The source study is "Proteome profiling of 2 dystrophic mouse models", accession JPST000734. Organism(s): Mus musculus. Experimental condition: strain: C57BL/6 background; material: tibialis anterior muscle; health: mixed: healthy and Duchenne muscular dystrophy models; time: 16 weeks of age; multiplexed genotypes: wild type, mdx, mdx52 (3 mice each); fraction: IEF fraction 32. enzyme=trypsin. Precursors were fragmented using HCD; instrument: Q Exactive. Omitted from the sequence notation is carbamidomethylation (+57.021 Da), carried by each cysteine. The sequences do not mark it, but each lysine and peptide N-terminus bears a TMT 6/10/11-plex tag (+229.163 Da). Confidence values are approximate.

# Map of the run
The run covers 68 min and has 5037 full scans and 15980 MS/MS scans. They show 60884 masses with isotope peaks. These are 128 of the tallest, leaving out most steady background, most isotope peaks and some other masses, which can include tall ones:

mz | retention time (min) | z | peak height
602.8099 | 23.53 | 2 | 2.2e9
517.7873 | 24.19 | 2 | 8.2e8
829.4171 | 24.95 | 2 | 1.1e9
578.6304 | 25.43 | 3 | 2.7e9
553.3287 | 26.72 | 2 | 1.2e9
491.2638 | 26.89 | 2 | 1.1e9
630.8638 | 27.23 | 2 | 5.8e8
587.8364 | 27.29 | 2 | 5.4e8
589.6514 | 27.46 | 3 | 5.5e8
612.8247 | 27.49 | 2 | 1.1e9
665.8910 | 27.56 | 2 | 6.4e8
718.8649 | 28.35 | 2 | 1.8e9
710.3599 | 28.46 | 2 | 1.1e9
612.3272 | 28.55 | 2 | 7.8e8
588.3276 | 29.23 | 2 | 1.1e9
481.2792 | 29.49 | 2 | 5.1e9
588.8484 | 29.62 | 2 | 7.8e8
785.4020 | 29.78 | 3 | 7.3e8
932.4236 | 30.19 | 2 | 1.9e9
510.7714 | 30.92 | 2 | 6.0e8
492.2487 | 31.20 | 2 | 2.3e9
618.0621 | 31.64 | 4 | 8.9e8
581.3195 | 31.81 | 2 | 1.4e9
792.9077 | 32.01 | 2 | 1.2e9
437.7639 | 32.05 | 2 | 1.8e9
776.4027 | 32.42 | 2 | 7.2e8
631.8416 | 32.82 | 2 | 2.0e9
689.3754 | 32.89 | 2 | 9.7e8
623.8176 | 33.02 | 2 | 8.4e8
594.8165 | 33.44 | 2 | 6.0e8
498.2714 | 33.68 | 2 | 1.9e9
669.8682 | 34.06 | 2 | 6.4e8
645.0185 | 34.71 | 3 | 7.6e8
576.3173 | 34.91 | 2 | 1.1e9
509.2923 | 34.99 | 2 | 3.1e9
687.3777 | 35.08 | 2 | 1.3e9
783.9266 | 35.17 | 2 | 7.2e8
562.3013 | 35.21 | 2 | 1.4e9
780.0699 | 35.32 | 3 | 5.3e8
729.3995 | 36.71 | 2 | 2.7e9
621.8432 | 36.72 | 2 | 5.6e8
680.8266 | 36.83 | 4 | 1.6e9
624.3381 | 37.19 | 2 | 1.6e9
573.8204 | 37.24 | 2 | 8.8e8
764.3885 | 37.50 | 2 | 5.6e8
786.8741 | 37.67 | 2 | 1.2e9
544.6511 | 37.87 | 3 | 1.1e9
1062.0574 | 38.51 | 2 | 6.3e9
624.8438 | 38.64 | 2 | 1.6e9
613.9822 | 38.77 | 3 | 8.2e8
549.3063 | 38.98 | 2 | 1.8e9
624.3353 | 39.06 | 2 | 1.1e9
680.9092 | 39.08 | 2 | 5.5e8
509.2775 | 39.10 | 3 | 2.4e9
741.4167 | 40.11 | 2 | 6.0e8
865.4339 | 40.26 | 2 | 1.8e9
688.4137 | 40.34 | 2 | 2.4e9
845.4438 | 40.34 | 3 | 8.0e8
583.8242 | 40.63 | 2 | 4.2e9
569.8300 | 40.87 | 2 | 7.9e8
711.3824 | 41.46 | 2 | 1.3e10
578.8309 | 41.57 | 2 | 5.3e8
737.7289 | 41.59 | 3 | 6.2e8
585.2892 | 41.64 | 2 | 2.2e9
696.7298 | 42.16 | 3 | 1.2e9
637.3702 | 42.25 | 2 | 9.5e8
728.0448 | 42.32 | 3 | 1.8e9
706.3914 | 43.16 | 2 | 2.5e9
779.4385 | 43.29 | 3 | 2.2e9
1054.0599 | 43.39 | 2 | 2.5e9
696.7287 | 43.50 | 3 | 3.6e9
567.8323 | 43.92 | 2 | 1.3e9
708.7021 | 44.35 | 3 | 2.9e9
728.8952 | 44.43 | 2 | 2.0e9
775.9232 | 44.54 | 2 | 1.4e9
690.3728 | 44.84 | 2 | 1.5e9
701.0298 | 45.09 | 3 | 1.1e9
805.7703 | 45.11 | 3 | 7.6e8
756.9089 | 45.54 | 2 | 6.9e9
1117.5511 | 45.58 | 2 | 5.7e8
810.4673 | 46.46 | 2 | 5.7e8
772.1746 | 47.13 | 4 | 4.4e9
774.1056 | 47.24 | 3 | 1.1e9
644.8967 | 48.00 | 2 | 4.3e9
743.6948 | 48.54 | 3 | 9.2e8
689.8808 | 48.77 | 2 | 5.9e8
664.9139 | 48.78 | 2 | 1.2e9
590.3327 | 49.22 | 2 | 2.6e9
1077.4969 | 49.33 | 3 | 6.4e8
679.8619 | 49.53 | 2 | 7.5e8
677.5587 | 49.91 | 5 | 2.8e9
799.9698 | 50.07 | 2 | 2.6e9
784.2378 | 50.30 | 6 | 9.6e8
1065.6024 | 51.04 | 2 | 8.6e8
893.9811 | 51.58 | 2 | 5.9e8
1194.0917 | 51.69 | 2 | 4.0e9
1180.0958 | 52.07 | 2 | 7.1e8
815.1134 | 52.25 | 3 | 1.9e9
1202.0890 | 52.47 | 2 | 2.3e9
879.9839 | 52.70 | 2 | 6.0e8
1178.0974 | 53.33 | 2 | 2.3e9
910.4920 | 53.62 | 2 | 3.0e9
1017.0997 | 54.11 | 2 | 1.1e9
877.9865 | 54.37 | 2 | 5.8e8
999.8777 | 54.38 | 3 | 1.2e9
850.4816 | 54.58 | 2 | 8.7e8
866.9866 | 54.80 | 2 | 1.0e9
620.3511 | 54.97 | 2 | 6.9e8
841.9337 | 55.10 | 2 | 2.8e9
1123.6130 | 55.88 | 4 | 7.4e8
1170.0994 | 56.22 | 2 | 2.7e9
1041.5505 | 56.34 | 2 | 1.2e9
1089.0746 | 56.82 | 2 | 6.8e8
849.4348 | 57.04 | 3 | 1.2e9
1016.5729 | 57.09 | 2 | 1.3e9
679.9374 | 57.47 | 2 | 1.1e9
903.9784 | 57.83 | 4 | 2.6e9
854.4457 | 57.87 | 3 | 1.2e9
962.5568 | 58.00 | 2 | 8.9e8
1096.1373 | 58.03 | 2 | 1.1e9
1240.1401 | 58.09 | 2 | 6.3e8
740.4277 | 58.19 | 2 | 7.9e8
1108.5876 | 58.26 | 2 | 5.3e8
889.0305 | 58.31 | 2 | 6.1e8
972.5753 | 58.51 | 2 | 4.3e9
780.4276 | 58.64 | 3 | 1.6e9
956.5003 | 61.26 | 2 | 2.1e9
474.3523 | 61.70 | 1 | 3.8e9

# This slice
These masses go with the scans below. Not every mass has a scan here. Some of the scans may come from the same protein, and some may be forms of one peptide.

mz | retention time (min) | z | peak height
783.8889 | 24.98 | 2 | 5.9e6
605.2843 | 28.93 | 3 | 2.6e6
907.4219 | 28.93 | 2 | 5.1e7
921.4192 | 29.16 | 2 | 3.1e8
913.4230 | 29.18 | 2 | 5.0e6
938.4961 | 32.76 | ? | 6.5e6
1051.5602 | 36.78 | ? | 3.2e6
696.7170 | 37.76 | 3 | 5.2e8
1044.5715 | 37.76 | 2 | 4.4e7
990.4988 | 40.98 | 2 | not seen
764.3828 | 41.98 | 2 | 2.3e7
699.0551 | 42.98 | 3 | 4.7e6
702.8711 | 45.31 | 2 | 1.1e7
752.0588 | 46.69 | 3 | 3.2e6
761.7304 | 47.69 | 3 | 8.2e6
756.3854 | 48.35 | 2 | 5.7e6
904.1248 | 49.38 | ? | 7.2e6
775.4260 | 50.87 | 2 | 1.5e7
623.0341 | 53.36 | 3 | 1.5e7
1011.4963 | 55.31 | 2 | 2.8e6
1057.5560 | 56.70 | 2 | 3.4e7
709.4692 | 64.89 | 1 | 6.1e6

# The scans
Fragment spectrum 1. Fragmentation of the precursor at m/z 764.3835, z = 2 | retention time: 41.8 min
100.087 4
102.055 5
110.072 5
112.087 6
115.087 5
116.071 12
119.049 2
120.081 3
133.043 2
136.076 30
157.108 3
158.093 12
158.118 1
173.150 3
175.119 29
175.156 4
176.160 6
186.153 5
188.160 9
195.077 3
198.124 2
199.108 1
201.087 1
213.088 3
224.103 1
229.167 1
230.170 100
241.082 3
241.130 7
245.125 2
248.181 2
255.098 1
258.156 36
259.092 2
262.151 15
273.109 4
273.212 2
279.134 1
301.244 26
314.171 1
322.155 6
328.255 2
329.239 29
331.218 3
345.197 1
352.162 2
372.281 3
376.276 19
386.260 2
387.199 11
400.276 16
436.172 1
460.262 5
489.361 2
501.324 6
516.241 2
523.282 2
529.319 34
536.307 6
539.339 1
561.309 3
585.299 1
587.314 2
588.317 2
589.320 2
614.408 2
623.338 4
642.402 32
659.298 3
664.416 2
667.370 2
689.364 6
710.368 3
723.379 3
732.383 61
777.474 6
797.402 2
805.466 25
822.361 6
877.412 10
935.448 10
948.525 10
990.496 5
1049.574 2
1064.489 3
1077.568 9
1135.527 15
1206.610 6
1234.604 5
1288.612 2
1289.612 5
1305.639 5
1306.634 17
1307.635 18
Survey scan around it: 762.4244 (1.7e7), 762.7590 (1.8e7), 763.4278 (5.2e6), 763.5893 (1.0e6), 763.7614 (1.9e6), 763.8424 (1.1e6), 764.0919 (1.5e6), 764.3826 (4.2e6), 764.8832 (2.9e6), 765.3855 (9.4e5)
Plausible peptides:
1. VAELYE(+14.02)EEM(+15.99)R | 85%
From: Desmin (Des, P31001)
Fragment matches:
102.055,immonium E
112.087,immonium R-NH3
136.076,immonium Y
157.108,y1-H2O
158.093,y1-NH3
175.119,y1
230.170,whole tag
258.156,y2-CH4SO
301.244,a1
314.171,int AEL
322.155,y2
329.239,b1
372.281,a2
387.199,y3-CH4SO
400.276,b2
436.172,int YE(+14.02)E
501.324,a3
516.241,y4-CH4SO
529.319,b3
614.408,a4
642.402,b4
659.298,y5-CH4SO
732.383,parent-CH4SO++
777.474,a5
805.466,b5
822.361,y6-CH4SO
935.448,y7-CH4SO
948.525,b6
1049.574,a7
1064.489,y8-CH4SO
1077.568,b7
1135.527,y9-CH4SO
1206.610,b8

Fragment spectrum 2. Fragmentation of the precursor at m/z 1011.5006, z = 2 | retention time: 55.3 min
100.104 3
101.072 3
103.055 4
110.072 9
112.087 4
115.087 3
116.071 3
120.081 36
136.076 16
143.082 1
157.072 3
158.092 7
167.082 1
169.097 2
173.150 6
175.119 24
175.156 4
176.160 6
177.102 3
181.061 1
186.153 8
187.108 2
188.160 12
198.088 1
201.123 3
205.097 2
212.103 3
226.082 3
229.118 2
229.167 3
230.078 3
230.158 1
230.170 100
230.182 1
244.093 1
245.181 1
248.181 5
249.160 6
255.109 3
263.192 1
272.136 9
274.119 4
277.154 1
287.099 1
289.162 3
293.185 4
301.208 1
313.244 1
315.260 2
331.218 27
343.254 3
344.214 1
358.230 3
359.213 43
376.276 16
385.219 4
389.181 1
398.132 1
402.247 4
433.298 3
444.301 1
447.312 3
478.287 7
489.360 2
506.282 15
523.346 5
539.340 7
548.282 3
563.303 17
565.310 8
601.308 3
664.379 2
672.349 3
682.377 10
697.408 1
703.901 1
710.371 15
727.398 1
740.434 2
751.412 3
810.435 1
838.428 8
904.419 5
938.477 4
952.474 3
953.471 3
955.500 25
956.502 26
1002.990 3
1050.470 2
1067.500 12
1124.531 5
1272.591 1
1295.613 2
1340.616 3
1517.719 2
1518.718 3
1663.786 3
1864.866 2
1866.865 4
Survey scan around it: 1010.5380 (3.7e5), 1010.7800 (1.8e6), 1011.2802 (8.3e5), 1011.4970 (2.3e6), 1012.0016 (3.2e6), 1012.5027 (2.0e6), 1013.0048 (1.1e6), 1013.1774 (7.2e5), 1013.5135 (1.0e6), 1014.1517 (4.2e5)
Plausible peptides:
1. EFGFQNN(+0.98)GFSVYINR | 99%
From: Nuclear protein localization protein 4 homolog (Nploc4, P60670)
Fragment matches:
101.072,immonium Q
112.087,immonium R-NH3
120.081,immonium F
136.076,immonium Y
158.092,y1-NH3
169.097,int SV-H2O
175.119,y1
177.102,int FG-CO
187.108,int SV
205.097,int FG
230.078,int NN(+0.98)
230.170,whole tag
249.160,int YI-CO
272.136,y2-NH3
277.154,int YI
287.099,int NN(+0.98)G
289.162,y2
331.218,a1
359.213,b1
385.219,y3-NH3
402.247,y3
478.287,a2
506.282,b2
548.282,y4-NH3
563.303,b3
565.310,y4
664.379,y5
682.377,a4
710.371,b4
751.412,y6
810.435,a5
838.428,b5
938.477,y8-NH3
952.474,b6
953.471,b6 isotope
955.500,y8
956.502,y8 isotope
1002.990,parent-NH3++
1050.470,b7-NH3
1067.500,b7
1124.531,b8
1295.613,y11-NH3
1340.616,b10-H2O
1663.786,y14

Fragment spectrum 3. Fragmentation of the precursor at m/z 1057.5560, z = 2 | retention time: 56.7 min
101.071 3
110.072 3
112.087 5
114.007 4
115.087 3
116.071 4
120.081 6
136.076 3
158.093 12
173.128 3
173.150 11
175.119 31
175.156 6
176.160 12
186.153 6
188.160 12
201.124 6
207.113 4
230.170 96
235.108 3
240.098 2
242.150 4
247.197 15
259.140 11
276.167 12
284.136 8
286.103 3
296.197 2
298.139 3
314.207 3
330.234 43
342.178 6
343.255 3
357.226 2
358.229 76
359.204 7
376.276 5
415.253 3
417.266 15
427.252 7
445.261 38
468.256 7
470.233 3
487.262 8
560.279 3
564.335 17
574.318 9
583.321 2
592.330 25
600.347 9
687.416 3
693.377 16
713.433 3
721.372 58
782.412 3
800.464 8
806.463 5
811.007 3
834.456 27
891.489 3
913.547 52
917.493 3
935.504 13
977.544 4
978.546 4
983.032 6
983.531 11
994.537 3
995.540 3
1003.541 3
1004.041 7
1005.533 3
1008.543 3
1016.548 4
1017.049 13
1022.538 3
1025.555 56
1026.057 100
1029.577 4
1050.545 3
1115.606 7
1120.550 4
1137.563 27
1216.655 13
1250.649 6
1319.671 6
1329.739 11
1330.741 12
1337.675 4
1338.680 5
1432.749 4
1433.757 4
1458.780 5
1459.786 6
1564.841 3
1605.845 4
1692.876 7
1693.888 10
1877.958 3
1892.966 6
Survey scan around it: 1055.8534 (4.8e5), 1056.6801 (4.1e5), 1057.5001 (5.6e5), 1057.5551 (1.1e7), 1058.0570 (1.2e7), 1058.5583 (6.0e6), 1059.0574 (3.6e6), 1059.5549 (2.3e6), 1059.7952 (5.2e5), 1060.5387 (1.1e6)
Plausible peptides:
1. QSFELTSDLSILQM(+15.99)TR | 99%
From: Sarcolemmal membrane-associated protein (Slmap, Q3URD3)
Fragment matches:
101.071,immonium Q
112.087,immonium R-NH3
120.081,immonium F
158.093,y1-NH3
173.128,int LS-CO
175.119,y1
201.124,int LS
207.113,int SF-CO
230.170,whole tag
235.108,int SF
242.150,int LQ
259.140,y2-NH3
276.167,y2
296.197,int LSI-H2O
314.207,int LSI
330.234,a1
358.229,b1
359.204,y3-CH4SO
417.266,a2
427.252,b2-H2O
445.261,b2
487.262,y4-CH4SO
564.335,a3
574.318,b3-H2O
592.330,b3
600.347,y5-CH4SO
693.377,a4
713.433,y6-CH4SO
721.372,b4
800.464,y7-CH4SO
806.463,a5
834.456,b5
913.547,y8-CH4SO
917.493,b6-H2O
935.504,b6
977.544,y8
978.546,y8 isotope
994.537,a7
995.540,a7 isotope
1022.538,b7
1025.555,parent-CH4SO++
1026.057,parent-CH4SO++ isotope
1115.606,y10-CH4SO
1137.563,b8
1216.655,y11-CH4SO
1250.649,b9
1319.671,b10-H2O
1329.739,y12-CH4SO
1330.741,y12-CH4SO isotope
1337.675,b10
1338.680,b10 isotope
1432.749,b11-H2O
1433.757,b11-H2O isotope
1458.780,y13-CH4SO
1459.786,y13-CH4SO isotope
1605.845,y14-CH4SO
1692.876,y15-CH4SO
1693.888,y15-CH4SO isotope

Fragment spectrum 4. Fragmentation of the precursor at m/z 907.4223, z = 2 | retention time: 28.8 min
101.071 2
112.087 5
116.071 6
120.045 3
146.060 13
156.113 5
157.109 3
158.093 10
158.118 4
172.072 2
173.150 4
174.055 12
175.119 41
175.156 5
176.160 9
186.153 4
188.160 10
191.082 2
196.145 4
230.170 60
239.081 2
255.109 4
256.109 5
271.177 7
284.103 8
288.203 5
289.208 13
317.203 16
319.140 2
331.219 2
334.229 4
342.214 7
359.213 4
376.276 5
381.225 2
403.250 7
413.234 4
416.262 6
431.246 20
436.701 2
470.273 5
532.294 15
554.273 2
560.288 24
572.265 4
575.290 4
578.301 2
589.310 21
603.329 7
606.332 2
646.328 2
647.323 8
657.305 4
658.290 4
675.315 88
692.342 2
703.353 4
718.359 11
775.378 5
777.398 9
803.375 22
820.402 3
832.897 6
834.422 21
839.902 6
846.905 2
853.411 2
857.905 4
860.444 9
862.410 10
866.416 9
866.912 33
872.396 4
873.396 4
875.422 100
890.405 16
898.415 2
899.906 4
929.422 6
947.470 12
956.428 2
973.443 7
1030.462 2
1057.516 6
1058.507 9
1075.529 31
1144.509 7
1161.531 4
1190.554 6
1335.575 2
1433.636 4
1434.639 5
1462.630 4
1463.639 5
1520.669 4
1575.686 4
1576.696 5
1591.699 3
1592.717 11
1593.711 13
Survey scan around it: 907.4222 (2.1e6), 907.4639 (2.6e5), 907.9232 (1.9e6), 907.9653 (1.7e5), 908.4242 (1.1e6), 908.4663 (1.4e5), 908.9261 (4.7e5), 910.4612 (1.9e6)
Plausible peptides:
1. SNEDQSM(+15.99)GNW(+3.99)QIR | 90%
From: Prelamin-A/C (Lmna, P48678)
Fragment matches:
101.071,immonium Q
112.087,immonium R-NH3
157.109,y1-H2O
158.093,y1-NH3
175.119,y1
230.170,whole tag
271.177,y2-NH3
288.203,y2
289.208,a1
317.203,b1
403.250,a2
413.234,b2-H2O
416.262,y3
431.246,b2
532.294,a3
560.288,b3
589.310,y4-NH3
606.332,y4
647.323,a4
657.305,b4-H2O
658.290,b4-NH3
675.315,b4
703.353,y5-NH3
775.378,a5
777.398,y6
803.375,b5
860.444,y7-CH4SO
862.410,a6
872.396,b6-H2O
873.396,b6-H2O isotope
875.422,parent-CH4SO++
890.405,b6
898.415,parent-H2O++
947.470,y8-CH4SO
973.443,b7-CH4SO
1030.462,b8-CH4SO
1075.529,y9-CH4SO
1144.509,b9-CH4SO
1190.554,y10-CH4SO
1433.636,y12-CH4SO
1434.639,y12-CH4SO isotope

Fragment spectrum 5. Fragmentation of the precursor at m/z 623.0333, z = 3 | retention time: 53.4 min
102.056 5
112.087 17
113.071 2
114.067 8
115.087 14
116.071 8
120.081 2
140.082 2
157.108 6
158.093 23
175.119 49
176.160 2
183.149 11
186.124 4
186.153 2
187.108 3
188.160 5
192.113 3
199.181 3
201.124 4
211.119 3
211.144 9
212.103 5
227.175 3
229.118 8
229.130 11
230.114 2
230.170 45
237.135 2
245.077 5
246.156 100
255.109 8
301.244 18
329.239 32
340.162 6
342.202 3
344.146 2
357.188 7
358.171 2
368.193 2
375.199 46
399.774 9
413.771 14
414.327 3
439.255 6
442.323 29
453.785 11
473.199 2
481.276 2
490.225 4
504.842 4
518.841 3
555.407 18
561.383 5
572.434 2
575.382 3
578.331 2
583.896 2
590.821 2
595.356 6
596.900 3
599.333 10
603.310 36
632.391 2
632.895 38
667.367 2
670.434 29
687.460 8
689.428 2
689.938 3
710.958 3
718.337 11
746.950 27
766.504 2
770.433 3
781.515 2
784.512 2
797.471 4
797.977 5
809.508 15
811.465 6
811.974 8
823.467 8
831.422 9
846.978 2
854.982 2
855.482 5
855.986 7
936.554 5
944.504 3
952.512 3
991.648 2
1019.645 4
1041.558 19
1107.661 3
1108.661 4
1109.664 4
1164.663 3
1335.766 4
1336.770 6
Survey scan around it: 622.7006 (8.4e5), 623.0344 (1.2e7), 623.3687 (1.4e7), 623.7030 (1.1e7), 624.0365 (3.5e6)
Plausible peptides:
1. VLLDRPLIDLDEAR | 99%
From: Trophoblast glycoprotein-like (Tpbgl, Q8C013)
Fragment matches:
102.056,immonium E
112.087,immonium R-NH3
157.108,y1-H2O
158.093,y1-NH3
175.119,y1
183.149,int PL-CO
199.181,int LL-CO
201.124,int LD-CO
211.144,int PL
227.175,int LL
229.118,int LD
229.130,y2-NH3
230.170,whole tag
245.077,int DE
246.156,y2
301.244,a1
329.239,b1
342.202,int LLD
344.146,int DLD
357.188,y3-H2O
358.171,y3-NH3
375.199,y3
413.771,b5++
414.327,a2
439.255,int PLID
442.323,b2
453.785,b6-NH3++
473.199,y4-NH3
490.225,y4
518.841,b7++
555.407,b3
575.382,b8++
590.821,y10-NH3++
599.333,y10++
603.310,y5
632.895,b9++
667.367,int PLIDLD
670.434,b4
718.337,y6
746.950,b11++
809.508,b5-NH3
811.465,b12++
831.422,y7
944.504,y8
1019.645,b7-NH3
1041.558,y9

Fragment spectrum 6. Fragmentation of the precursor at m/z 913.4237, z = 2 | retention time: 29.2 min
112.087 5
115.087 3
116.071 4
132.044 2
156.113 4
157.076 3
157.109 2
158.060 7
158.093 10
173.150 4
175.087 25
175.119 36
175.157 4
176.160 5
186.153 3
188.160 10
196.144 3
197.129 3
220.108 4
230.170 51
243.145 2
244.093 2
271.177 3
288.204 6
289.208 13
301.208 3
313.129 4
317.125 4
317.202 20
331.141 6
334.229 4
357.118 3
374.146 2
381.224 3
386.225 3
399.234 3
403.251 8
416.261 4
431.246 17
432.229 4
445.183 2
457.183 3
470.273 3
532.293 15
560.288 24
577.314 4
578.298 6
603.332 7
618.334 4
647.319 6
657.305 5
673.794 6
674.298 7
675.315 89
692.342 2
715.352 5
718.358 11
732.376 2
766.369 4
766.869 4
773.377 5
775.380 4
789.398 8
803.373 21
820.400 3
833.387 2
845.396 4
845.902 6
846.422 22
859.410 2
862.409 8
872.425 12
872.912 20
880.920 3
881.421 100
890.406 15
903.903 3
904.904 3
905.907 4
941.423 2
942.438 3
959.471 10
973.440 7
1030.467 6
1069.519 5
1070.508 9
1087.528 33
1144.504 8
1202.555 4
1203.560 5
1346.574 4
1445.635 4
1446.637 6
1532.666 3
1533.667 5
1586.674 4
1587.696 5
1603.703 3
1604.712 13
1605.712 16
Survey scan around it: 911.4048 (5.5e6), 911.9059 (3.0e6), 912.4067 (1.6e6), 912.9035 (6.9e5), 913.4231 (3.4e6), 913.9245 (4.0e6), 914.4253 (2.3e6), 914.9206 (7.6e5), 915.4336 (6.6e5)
Compared with scan 4, the neutral mass is about 12.00 Da heavier. Recurring here: scan 4's b2, b3, b4, b5, b6, y1, y2 and y3. Shifted by that mass: that scan's y4 to 618.334, y6 to 789.398.
Plausible peptides:
1. SNEDQSM(+15.99)GNW(+15.99)QIR | 90%
From: Prelamin-A/C (Lmna, P48678)
Fragment matches:
112.087,immonium R-NH3
157.109,y1-H2O
158.093,y1-NH3
175.119,y1
230.170,whole tag
271.177,y2-NH3
288.204,y2
289.208,a1
317.202,b1
374.146,int GNW(+15.99)
399.234,y3-NH3
403.251,a2
416.261,y3
431.246,b2
445.183,int NW(+15.99)Q
532.293,a3
560.288,b3
618.334,y4
647.319,a4
657.305,b4-H2O
675.315,b4
715.352,y5-NH3
732.376,y5
775.380,a5
789.398,y6
803.373,b5
862.409,a6
881.421,parent-CH4SO++
890.406,b6
904.904,parent-NH3++
959.471,y8-CH4SO
973.440,b7-CH4SO
1030.467,b8-CH4SO
1087.528,y9-CH4SO
1144.504,b9-CH4SO
1202.555,y10-CH4SO
1203.560,y10-CH4SO isotope
1346.574,b10-CH4SO
1445.635,y12-CH4SO
1446.637,y12-CH4SO isotope

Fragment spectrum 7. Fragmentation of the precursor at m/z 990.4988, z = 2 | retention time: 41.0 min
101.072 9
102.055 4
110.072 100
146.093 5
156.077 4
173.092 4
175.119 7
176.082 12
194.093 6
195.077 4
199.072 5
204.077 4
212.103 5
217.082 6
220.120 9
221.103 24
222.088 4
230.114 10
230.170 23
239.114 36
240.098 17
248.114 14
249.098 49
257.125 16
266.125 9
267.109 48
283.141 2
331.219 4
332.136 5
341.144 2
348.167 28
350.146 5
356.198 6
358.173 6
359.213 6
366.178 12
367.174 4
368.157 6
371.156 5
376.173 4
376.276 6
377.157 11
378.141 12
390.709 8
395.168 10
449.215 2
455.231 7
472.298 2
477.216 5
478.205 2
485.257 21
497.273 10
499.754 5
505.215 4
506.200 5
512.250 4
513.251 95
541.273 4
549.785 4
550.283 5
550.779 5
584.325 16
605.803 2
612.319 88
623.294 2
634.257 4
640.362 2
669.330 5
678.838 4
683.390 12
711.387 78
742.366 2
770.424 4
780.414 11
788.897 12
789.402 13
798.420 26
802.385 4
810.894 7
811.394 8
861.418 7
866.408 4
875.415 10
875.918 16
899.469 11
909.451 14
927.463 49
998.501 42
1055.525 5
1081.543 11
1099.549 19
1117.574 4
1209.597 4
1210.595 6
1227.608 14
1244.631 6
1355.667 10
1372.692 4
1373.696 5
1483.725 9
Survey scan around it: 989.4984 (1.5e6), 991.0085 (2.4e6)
Plausible peptides: not identified

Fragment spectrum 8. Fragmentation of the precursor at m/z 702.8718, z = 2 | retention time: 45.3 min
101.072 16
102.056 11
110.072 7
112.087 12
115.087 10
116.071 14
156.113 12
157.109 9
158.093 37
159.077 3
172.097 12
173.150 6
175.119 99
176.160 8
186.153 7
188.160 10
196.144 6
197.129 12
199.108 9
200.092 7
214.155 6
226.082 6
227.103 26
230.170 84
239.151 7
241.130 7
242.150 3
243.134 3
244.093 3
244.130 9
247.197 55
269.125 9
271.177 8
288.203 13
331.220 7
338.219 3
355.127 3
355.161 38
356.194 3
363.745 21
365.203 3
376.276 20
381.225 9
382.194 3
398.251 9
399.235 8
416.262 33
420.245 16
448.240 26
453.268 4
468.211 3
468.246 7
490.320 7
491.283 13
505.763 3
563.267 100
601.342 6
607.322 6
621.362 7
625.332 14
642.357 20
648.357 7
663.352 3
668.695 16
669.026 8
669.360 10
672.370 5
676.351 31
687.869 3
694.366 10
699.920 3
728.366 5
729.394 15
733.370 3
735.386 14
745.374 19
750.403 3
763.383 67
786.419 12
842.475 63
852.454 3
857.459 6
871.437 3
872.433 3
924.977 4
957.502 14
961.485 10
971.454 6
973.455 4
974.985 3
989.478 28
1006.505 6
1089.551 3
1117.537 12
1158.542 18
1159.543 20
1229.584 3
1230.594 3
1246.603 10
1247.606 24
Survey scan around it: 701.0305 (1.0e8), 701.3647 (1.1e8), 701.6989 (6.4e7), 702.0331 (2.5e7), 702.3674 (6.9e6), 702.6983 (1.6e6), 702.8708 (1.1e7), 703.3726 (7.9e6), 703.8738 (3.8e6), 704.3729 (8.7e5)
Plausible peptides:
1. W(+31.99)DLSPEQIR | 90%
From: Neurolysin, mitochondrial (Nln, Q91YP2)
Fragment matches:
101.072,immonium Q
102.056,immonium E
112.087,immonium R-NH3
157.109,y1-H2O
158.093,y1-NH3
175.119,y1
199.108,int PE-CO
214.155,int QI-CO
227.103,int PE
230.170,whole tag
242.150,int QI
271.177,y2-NH3
288.203,y2
355.161,int PEQ
356.194,y6-H2O++
398.251,y3-H2O
399.235,y3-NH3
416.262,y3
420.245,a1
448.240,b1
468.246,int PEQI
563.267,b2
625.332,y5-NH3
642.357,y5
648.357,a3
676.351,b3
729.394,y6
735.386,a4
745.374,b4-H2O
763.383,b4
842.475,y7
957.502,y8
961.485,a6
989.478,b6
1117.537,b7

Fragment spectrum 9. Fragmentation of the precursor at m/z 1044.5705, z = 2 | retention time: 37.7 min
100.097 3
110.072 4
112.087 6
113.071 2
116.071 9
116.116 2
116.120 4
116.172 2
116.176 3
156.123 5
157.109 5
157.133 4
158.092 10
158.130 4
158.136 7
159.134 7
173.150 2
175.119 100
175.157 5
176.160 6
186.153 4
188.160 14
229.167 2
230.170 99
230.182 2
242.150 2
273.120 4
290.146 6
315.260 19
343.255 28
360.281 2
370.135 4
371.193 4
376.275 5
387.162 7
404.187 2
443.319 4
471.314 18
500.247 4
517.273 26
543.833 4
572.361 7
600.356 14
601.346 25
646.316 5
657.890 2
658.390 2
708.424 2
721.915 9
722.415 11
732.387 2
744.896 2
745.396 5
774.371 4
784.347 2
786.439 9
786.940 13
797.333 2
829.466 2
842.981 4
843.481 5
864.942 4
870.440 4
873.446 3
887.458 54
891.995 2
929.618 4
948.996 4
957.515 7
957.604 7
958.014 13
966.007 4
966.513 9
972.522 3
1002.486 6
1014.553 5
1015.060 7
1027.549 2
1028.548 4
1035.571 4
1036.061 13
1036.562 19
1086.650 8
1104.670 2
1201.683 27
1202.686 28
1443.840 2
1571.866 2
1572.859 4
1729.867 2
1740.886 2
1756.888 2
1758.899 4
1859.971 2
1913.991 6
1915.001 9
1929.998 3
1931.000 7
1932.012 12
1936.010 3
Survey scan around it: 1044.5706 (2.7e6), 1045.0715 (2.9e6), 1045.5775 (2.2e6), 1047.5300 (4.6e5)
Plausible peptides:
1. LQEKEDLQELNDR | 99%
From: Prelamin-A/C (Lmna, P48678)
Fragment matches:
112.087,immonium R-NH3
157.109,y1-H2O
158.092,y1-NH3
175.119,y1
230.170,whole tag
242.150,int LQ
273.120,y2-NH3
290.146,y2
315.260,a1
343.255,b1
371.193,int LQE
387.162,y3-NH3
404.187,y3
443.319,a2
471.314,b2
500.247,y4-NH3
517.273,y4
572.361,a3
600.356,b3
601.346,b6++
646.316,y5
657.890,b7++
658.390,b7++ isotope
721.915,b8++
722.415,b8++ isotope
744.896,y10++
774.371,y6
786.439,b9++
786.940,b9++ isotope
842.981,b10++
843.481,b10++ isotope
864.942,y12-NH3++
870.440,y7-NH3
873.446,y12++
887.458,y7
948.996,b12-NH3++
957.515,b12++
958.014,b12++ isotope
1002.486,y8
1035.571,parent-H2O++
1036.061,parent-NH3++
1036.562,parent-NH3++ isotope
1086.650,b5
1201.683,b6
1202.686,b6 isotope
1571.866,b9

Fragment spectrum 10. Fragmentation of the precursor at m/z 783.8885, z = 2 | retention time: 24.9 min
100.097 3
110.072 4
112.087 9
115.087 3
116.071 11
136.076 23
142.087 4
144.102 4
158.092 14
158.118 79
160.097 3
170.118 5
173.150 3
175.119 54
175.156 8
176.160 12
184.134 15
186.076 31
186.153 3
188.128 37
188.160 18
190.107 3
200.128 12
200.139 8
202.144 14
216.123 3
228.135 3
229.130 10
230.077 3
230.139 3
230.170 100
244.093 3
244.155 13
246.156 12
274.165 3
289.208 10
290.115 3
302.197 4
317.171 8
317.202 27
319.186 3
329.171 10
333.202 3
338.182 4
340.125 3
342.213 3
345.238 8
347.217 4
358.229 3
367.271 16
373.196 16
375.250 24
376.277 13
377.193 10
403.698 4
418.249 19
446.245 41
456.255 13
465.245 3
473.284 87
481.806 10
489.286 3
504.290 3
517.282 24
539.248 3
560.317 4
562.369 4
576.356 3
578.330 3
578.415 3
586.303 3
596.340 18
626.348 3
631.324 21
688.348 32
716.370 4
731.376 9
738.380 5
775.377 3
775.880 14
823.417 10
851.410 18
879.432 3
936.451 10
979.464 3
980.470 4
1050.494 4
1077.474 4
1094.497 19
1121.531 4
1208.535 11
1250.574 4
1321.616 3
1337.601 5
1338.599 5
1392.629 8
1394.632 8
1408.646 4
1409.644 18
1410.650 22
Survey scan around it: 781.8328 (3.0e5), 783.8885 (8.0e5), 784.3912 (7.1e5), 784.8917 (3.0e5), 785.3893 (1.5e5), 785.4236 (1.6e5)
Plausible peptides:
1. SEANGYQDNIAR | 99%
From: Desmin (Des, P31001)
Fragment matches:
112.087,immonium R-NH3
136.076,immonium Y
158.092,y1-NH3
175.119,y1
229.130,y2-NH3
230.170,whole tag
246.156,y2
289.208,a1
317.202,b1
342.213,y3-NH3
418.249,a2
446.245,b2
456.255,y4-NH3
473.284,y4
489.286,a3
517.282,b3
631.324,b4
688.348,b5
716.370,y6
775.377,parent-NH3++
823.417,a6
851.410,b6
879.432,y7
936.451,y8
979.464,b7
980.470,b7 isotope
1050.494,y9
1077.474,b8-NH3
1094.497,b8
1121.531,y10
1208.535,b9
1250.574,y11
1321.616,b10

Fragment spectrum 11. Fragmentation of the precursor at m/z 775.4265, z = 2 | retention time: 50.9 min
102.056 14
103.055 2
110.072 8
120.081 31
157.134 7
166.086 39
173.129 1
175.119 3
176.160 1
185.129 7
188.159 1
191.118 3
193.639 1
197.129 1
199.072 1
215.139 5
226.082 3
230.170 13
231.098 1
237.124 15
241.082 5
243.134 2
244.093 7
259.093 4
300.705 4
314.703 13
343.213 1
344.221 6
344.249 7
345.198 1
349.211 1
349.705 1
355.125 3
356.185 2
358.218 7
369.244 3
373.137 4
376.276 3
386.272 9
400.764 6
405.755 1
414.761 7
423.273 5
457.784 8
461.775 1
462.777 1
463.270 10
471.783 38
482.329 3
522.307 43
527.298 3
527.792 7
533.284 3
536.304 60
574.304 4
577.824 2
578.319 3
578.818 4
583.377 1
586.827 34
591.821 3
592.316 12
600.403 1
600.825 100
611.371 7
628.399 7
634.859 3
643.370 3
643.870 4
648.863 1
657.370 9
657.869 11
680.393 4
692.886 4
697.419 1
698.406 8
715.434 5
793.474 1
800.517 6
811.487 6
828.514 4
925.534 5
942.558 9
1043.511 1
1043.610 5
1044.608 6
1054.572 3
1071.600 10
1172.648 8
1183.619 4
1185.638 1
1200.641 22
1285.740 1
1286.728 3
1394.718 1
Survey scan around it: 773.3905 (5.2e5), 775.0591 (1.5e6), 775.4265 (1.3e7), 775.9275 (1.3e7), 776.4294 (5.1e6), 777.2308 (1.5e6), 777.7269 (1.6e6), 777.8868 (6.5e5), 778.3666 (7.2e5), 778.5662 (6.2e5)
Plausible peptides:
1. RIESLNEEIAF | 99%
From: Desmin (Des, P31001)
Fragment matches:
102.056,immonium E
120.081,immonium F
157.134,int IA-CO
166.086,y1
185.129,int IA
215.139,int IE-CO
226.082,int NE-H2O
230.170,whole tag
231.098,int EE-CO
237.124,y2
241.082,int EE-H2O
243.134,int IE
244.093,int NE
259.093,int EE
355.125,int NEE-H2O
373.137,int NEE
386.272,b1
405.755,b5-H2O++
414.761,b5++
462.777,b6-H2O++
463.270,b6-NH3++
471.783,b6++
482.329,b2-NH3
527.298,b7-H2O++
527.792,b7-NH3++
536.304,b7++
591.821,b8-H2O++
592.316,b8-NH3++
600.403,a3
600.825,b8++
611.371,b3-NH3
628.399,b3
657.370,b9++
657.869,b9++ isotope
692.886,b10++
697.419,b4-H2O
698.406,b4-NH3
715.434,b4
800.517,a5
811.487,b5-NH3
828.514,b5
925.534,b6-NH3
942.558,b6
1043.610,a7
1044.608,a7 isotope
1054.572,b7-NH3
1071.600,b7
1172.648,a8
1183.619,b8-NH3
1200.641,b8

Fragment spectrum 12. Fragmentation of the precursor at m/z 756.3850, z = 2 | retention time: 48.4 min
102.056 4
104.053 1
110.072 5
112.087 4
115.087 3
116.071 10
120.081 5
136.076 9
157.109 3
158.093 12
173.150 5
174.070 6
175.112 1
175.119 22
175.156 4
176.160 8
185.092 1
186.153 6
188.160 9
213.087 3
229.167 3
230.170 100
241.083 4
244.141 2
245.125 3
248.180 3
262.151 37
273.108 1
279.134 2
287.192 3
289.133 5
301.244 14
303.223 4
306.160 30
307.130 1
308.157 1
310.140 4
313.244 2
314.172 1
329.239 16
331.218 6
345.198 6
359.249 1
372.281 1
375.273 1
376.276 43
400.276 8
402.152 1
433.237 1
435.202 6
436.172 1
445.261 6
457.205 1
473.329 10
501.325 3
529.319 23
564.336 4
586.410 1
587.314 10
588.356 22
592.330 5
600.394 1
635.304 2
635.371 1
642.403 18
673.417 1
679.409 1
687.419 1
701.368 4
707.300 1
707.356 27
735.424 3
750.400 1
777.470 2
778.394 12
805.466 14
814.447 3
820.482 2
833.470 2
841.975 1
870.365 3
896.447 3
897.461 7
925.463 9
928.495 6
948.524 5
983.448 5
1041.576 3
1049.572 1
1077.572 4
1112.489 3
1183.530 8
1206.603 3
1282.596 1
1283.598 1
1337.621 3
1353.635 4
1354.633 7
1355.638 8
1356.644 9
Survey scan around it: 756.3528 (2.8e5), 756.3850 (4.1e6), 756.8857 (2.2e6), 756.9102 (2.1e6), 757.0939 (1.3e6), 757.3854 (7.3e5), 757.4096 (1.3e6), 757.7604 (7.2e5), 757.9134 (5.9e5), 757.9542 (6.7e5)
Against scan 1, this peptide measures about 16.00 Da lighter. The peaks in common include that scan's b2, b3, b4, b5, b6, b7, b8 and y1. Shifted by that mass: that scan's y2 to 306.160.
Plausible peptides:
1. VAELYE(+14.02)EEMR | 85%
From: Desmin (Des, P31001)
Fragment matches:
102.056,immonium E
104.053,immonium M
112.087,immonium R-NH3
136.076,immonium Y
157.109,y1-H2O
158.093,y1-NH3
175.119,y1
230.170,whole tag
289.133,y2-NH3
301.244,a1
306.160,y2
314.172,int AEL
329.239,b1
372.281,a2
400.276,b2
402.152,int E(+14.02)EE
435.202,y3
436.172,int YE(+14.02)E
501.325,a3
529.319,b3
642.403,b4
707.300,y5
777.470,a5
805.466,b5
870.365,y6
948.524,b6
983.448,y7
1049.572,a7
1077.572,b7
1112.489,y8
1183.530,y9
1206.603,b8

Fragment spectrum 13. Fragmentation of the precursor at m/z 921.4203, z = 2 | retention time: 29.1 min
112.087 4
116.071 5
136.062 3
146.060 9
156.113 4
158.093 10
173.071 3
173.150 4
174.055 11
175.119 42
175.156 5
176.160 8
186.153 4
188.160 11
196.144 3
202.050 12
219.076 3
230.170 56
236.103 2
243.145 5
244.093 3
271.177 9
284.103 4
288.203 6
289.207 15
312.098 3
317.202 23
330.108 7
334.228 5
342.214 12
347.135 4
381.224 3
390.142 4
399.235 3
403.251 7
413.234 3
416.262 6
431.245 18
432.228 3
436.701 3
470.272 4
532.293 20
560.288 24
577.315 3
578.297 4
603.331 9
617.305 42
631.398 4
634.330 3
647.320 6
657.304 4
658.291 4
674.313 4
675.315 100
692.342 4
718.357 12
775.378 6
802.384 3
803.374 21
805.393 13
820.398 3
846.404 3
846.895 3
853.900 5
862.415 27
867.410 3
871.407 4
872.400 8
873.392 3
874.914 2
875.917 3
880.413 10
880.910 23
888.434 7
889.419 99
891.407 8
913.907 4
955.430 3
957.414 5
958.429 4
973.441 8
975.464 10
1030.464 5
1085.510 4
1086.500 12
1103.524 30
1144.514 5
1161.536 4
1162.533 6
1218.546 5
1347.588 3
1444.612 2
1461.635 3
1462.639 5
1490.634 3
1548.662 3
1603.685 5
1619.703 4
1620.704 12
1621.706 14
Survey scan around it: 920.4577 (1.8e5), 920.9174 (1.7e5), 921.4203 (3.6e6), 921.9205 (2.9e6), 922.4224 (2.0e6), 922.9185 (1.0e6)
Compared with scan 6, this peptide measures about 15.99 Da heavier. Recurring here: scan 6's b1, b2, b3, b4, b5, y1, y2 and y3. Shifted by that mass: scan 6's y4 to 634.330, y6 to 805.393.
Plausible peptides:
1. SNEDQSM(+15.99)GNW(+31.99)QIR | 90%
From: Prelamin-A/C (Lmna, P48678)
Fragment matches:
112.087,immonium R-NH3
158.093,y1-NH3
175.119,y1
230.170,whole tag
271.177,y2-NH3
288.203,y2
289.207,a1
317.202,b1
390.142,int GNW(+31.99)
399.235,y3-NH3
403.251,a2
413.234,b2-H2O
416.262,y3
431.245,b2
532.293,a3
560.288,b3
617.305,y4-NH3
634.330,y4
647.320,a4
657.304,b4-H2O
658.291,b4-NH3
675.315,b4
775.378,a5
803.374,b5
805.393,y6
872.400,b6-H2O
888.434,y7-CH4SO
889.419,parent-CH4SO++
973.441,b7-CH4SO
975.464,y8-CH4SO
1030.464,b8-CH4SO
1103.524,y9-CH4SO
1144.514,b9-CH4SO
1218.546,y10-CH4SO
1347.588,y11-CH4SO
1461.635,y12-CH4SO
1490.634,b11-CH4SO

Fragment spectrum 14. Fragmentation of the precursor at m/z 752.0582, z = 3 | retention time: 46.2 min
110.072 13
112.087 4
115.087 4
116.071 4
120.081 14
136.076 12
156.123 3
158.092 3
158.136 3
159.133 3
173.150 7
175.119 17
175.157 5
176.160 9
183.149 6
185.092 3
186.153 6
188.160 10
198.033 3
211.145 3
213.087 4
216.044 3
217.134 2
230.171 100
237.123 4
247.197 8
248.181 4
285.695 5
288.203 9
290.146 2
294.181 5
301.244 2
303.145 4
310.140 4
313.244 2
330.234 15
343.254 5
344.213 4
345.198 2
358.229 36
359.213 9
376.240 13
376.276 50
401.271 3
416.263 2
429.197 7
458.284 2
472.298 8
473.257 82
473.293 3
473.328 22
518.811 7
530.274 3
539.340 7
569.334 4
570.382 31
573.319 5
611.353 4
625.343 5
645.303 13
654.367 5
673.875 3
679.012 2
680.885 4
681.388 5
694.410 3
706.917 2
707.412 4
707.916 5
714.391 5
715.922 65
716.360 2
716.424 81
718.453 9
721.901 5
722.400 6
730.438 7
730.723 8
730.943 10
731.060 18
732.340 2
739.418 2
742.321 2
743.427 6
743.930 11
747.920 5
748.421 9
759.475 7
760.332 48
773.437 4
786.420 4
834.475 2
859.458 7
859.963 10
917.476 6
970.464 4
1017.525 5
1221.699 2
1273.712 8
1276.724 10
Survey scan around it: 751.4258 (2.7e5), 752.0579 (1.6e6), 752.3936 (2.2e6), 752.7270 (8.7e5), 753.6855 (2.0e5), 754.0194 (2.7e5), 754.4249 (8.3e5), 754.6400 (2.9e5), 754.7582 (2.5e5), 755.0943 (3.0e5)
Plausible peptides:
1. QN(+0.98)GDDPLM(+15.99)TYRFPPK | 95%
From: Prelamin-A/C (Lmna, P48678)
Fragment matches:
112.087,immonium R-NH3
120.081,immonium F
136.076,immonium Y
230.171,whole tag
285.695,y3++
330.234,a1
358.229,b1
376.276,y1
473.257,b2
473.328,y2
518.811,y6++
530.274,b3
569.334,y7++
570.382,y3
645.303,b4
715.922,y10-CH4SO++
716.424,y10-CH4SO++ isotope
730.723,parent-CH4SO+++
731.060,parent-CH4SO+++ isotope
732.340,a5
742.321,b5-H2O
747.920,y10++
748.421,y10++ isotope
760.332,b5
970.464,b7

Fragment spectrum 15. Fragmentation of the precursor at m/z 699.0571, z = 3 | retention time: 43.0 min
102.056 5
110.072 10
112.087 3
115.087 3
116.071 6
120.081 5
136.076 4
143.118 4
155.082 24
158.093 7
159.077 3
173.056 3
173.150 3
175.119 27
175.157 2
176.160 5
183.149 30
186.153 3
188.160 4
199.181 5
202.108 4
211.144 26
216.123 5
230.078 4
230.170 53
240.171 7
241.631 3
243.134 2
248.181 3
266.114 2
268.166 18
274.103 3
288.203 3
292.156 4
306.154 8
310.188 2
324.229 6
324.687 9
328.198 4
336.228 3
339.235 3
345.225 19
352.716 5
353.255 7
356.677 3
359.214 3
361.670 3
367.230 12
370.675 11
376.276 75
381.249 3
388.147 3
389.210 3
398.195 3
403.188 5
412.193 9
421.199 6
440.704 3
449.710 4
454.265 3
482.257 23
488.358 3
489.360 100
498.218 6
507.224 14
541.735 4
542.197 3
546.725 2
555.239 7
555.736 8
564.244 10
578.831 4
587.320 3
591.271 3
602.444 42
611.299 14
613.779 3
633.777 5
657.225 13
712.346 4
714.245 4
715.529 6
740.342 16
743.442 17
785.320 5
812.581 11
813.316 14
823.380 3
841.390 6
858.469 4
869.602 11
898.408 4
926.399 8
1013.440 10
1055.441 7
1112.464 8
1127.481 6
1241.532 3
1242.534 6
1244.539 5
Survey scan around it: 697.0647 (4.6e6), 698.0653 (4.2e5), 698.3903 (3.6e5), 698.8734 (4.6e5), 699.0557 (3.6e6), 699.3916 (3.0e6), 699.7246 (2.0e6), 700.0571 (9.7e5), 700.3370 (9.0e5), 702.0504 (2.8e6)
Plausible peptides:
1. HN(+0.98)EETGDNVGPLIIK | 99%
From: CDGSH iron-sulfur domain-containing protein 1 (Cisd1, Q91WS0)
Fragment matches:
102.056,immonium E
110.072,immonium H
155.082,int GP
159.077,int TG
173.056,int GD
183.149,int PL-CO
211.144,int PL
230.078,int DN
230.170,whole tag
241.631,b2++
268.166,int GPL
274.103,int TGD
306.154,b3++
324.229,int PLI
339.235,a1
361.670,b4-H2O++
367.230,b1
370.675,b4++
376.276,y1
381.249,int GPLI
388.147,int TGDN
412.193,b5-H2O++
421.199,b5++
440.704,b6-H2O++
449.710,b6++
454.265,a2
482.257,b2
489.360,y2
498.218,b7-H2O++
507.224,b7++
555.239,b8-H2O++
555.736,b8-NH3++
564.244,b8++
602.444,y3
611.299,b3
613.779,b9++
633.777,b10-NH3++
712.346,a4
715.529,y4
740.342,b4
812.581,y5
823.380,b5-H2O
841.390,b5
869.602,y6
898.408,b6
1013.440,b7
1127.481,b8

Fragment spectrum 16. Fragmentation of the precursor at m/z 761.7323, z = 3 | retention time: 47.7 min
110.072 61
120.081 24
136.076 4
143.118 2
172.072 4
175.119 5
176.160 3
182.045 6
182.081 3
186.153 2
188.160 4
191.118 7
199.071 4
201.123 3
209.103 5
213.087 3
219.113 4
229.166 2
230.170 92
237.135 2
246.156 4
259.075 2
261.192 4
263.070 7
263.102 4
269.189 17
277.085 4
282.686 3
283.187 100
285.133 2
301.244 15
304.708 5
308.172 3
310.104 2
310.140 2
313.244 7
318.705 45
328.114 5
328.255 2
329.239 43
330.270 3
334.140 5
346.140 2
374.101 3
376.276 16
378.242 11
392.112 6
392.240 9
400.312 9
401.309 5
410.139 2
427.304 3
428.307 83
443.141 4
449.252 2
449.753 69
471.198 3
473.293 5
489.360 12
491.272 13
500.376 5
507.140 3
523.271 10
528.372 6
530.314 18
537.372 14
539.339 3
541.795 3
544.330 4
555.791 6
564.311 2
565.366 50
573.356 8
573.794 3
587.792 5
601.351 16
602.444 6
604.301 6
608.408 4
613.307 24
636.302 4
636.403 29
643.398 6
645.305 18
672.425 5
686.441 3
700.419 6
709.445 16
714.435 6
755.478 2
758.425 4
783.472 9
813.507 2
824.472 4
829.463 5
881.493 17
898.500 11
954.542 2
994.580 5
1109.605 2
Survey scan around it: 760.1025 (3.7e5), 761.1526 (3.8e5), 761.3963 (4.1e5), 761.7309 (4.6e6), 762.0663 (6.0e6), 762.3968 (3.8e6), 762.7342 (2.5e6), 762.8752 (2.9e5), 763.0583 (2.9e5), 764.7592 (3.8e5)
Plausible peptides:
1. VVHAFDM(+15.99)EDLGDKAVY | 99%
From: CDGSH iron-sulfur domain-containing protein 1 (Cisd1, Q91WS0)
Fragment matches:
110.072,immonium H
120.081,immonium F
136.076,immonium Y
182.081,y1
191.118,int AF-CO
209.103,int HA
219.113,int AF
230.170,whole tag
237.135,int VH
259.075,int M(+15.99)E-H2O
263.070,int DM(+15.99)
263.102,int FD
277.085,int M(+15.99)E
283.187,b3++
301.244,a1
308.172,int VHA
318.705,b4++
329.239,b1
334.140,int AFD
374.101,int DM(+15.99)E-H2O
392.112,int DM(+15.99)E
392.240,b5++
400.312,a2
410.139,int FDM(+15.99)
428.307,b2
449.753,b6++
471.198,int HAFD
473.293,int DK
507.140,int DM(+15.99)ED
523.271,b7++
528.372,int KAV
530.314,int GDK
537.372,a3
544.330,int DKA
565.366,b3
587.792,b8++
601.351,int GDKA
608.408,a4
636.302,b9-H2O++
636.403,b4
643.398,int LGDK
645.305,b9++
709.445,y4
755.478,a5
783.472,b5
824.472,y5
881.493,y6
898.500,b6
994.580,y7
1109.605,y8

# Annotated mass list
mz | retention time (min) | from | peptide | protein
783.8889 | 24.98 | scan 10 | SEANGYQDNIAR | Des
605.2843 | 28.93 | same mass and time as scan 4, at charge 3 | SNEDQSM(+15.99)GNW(+3.99)QIR | Lmna
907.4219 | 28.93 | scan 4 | SNEDQSM(+15.99)GNW(+3.99)QIR | Lmna
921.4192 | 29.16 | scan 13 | SNEDQSM(+15.99)GNW(+31.99)QIR | Lmna
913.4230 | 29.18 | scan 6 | SNEDQSM(+15.99)GNW(+15.99)QIR | Lmna
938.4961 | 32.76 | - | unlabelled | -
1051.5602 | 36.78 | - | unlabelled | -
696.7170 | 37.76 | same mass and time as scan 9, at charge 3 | LQEKEDLQELNDR | Lmna
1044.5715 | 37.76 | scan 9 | LQEKEDLQELNDR | Lmna
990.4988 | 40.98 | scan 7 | unlabelled | -
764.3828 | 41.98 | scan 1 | VAELYE(+14.02)EEM(+15.99)R | Des
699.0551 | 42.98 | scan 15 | HN(+0.98)EETGDNVGPLIIK | Cisd1
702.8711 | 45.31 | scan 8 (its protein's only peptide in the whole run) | W(+31.99)DLSPEQIR | Nln (rests on one peptide)
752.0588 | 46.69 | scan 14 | QN(+0.98)GDDPLM(+15.99)TYRFPPK | Lmna
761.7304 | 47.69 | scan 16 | VVHAFDM(+15.99)EDLGDKAVY | Cisd1
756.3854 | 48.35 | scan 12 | VAELYE(+14.02)EEMR | Des
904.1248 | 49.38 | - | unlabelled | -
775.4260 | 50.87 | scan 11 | RIESLNEEIAF | Des
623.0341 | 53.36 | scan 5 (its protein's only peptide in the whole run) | VLLDRPLIDLDEAR | Tpbgl (rests on one peptide)
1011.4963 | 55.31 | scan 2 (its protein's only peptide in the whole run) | EFGFQNN(+0.98)GFSVYINR | Nploc4 (rests on one peptide)
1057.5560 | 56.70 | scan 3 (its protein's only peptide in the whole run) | QSFELTSDLSILQM(+15.99)TR | Slmap (rests on one peptide)
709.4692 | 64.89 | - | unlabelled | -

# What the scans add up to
- Scans 1, 10, 11 and 12: 3 peptides of Desmin (Des, P31001). These scans cover residues 150-159, 227-237 and 357-368 of its 469 residues.
- Scans 4, 6, 9, 13 and 14: 3 peptides of Prelamin-A/C (Lmna, P48678). These scans cover residues 29-41, 458-470 and 472-486 of its 665 residues.
- Scans 15 and 16: 2 peptides of CDGSH iron-sulfur domain-containing protein 1 (Cisd1, Q91WS0). These scans cover residues 56-71 and 90-104 of its 108 residues.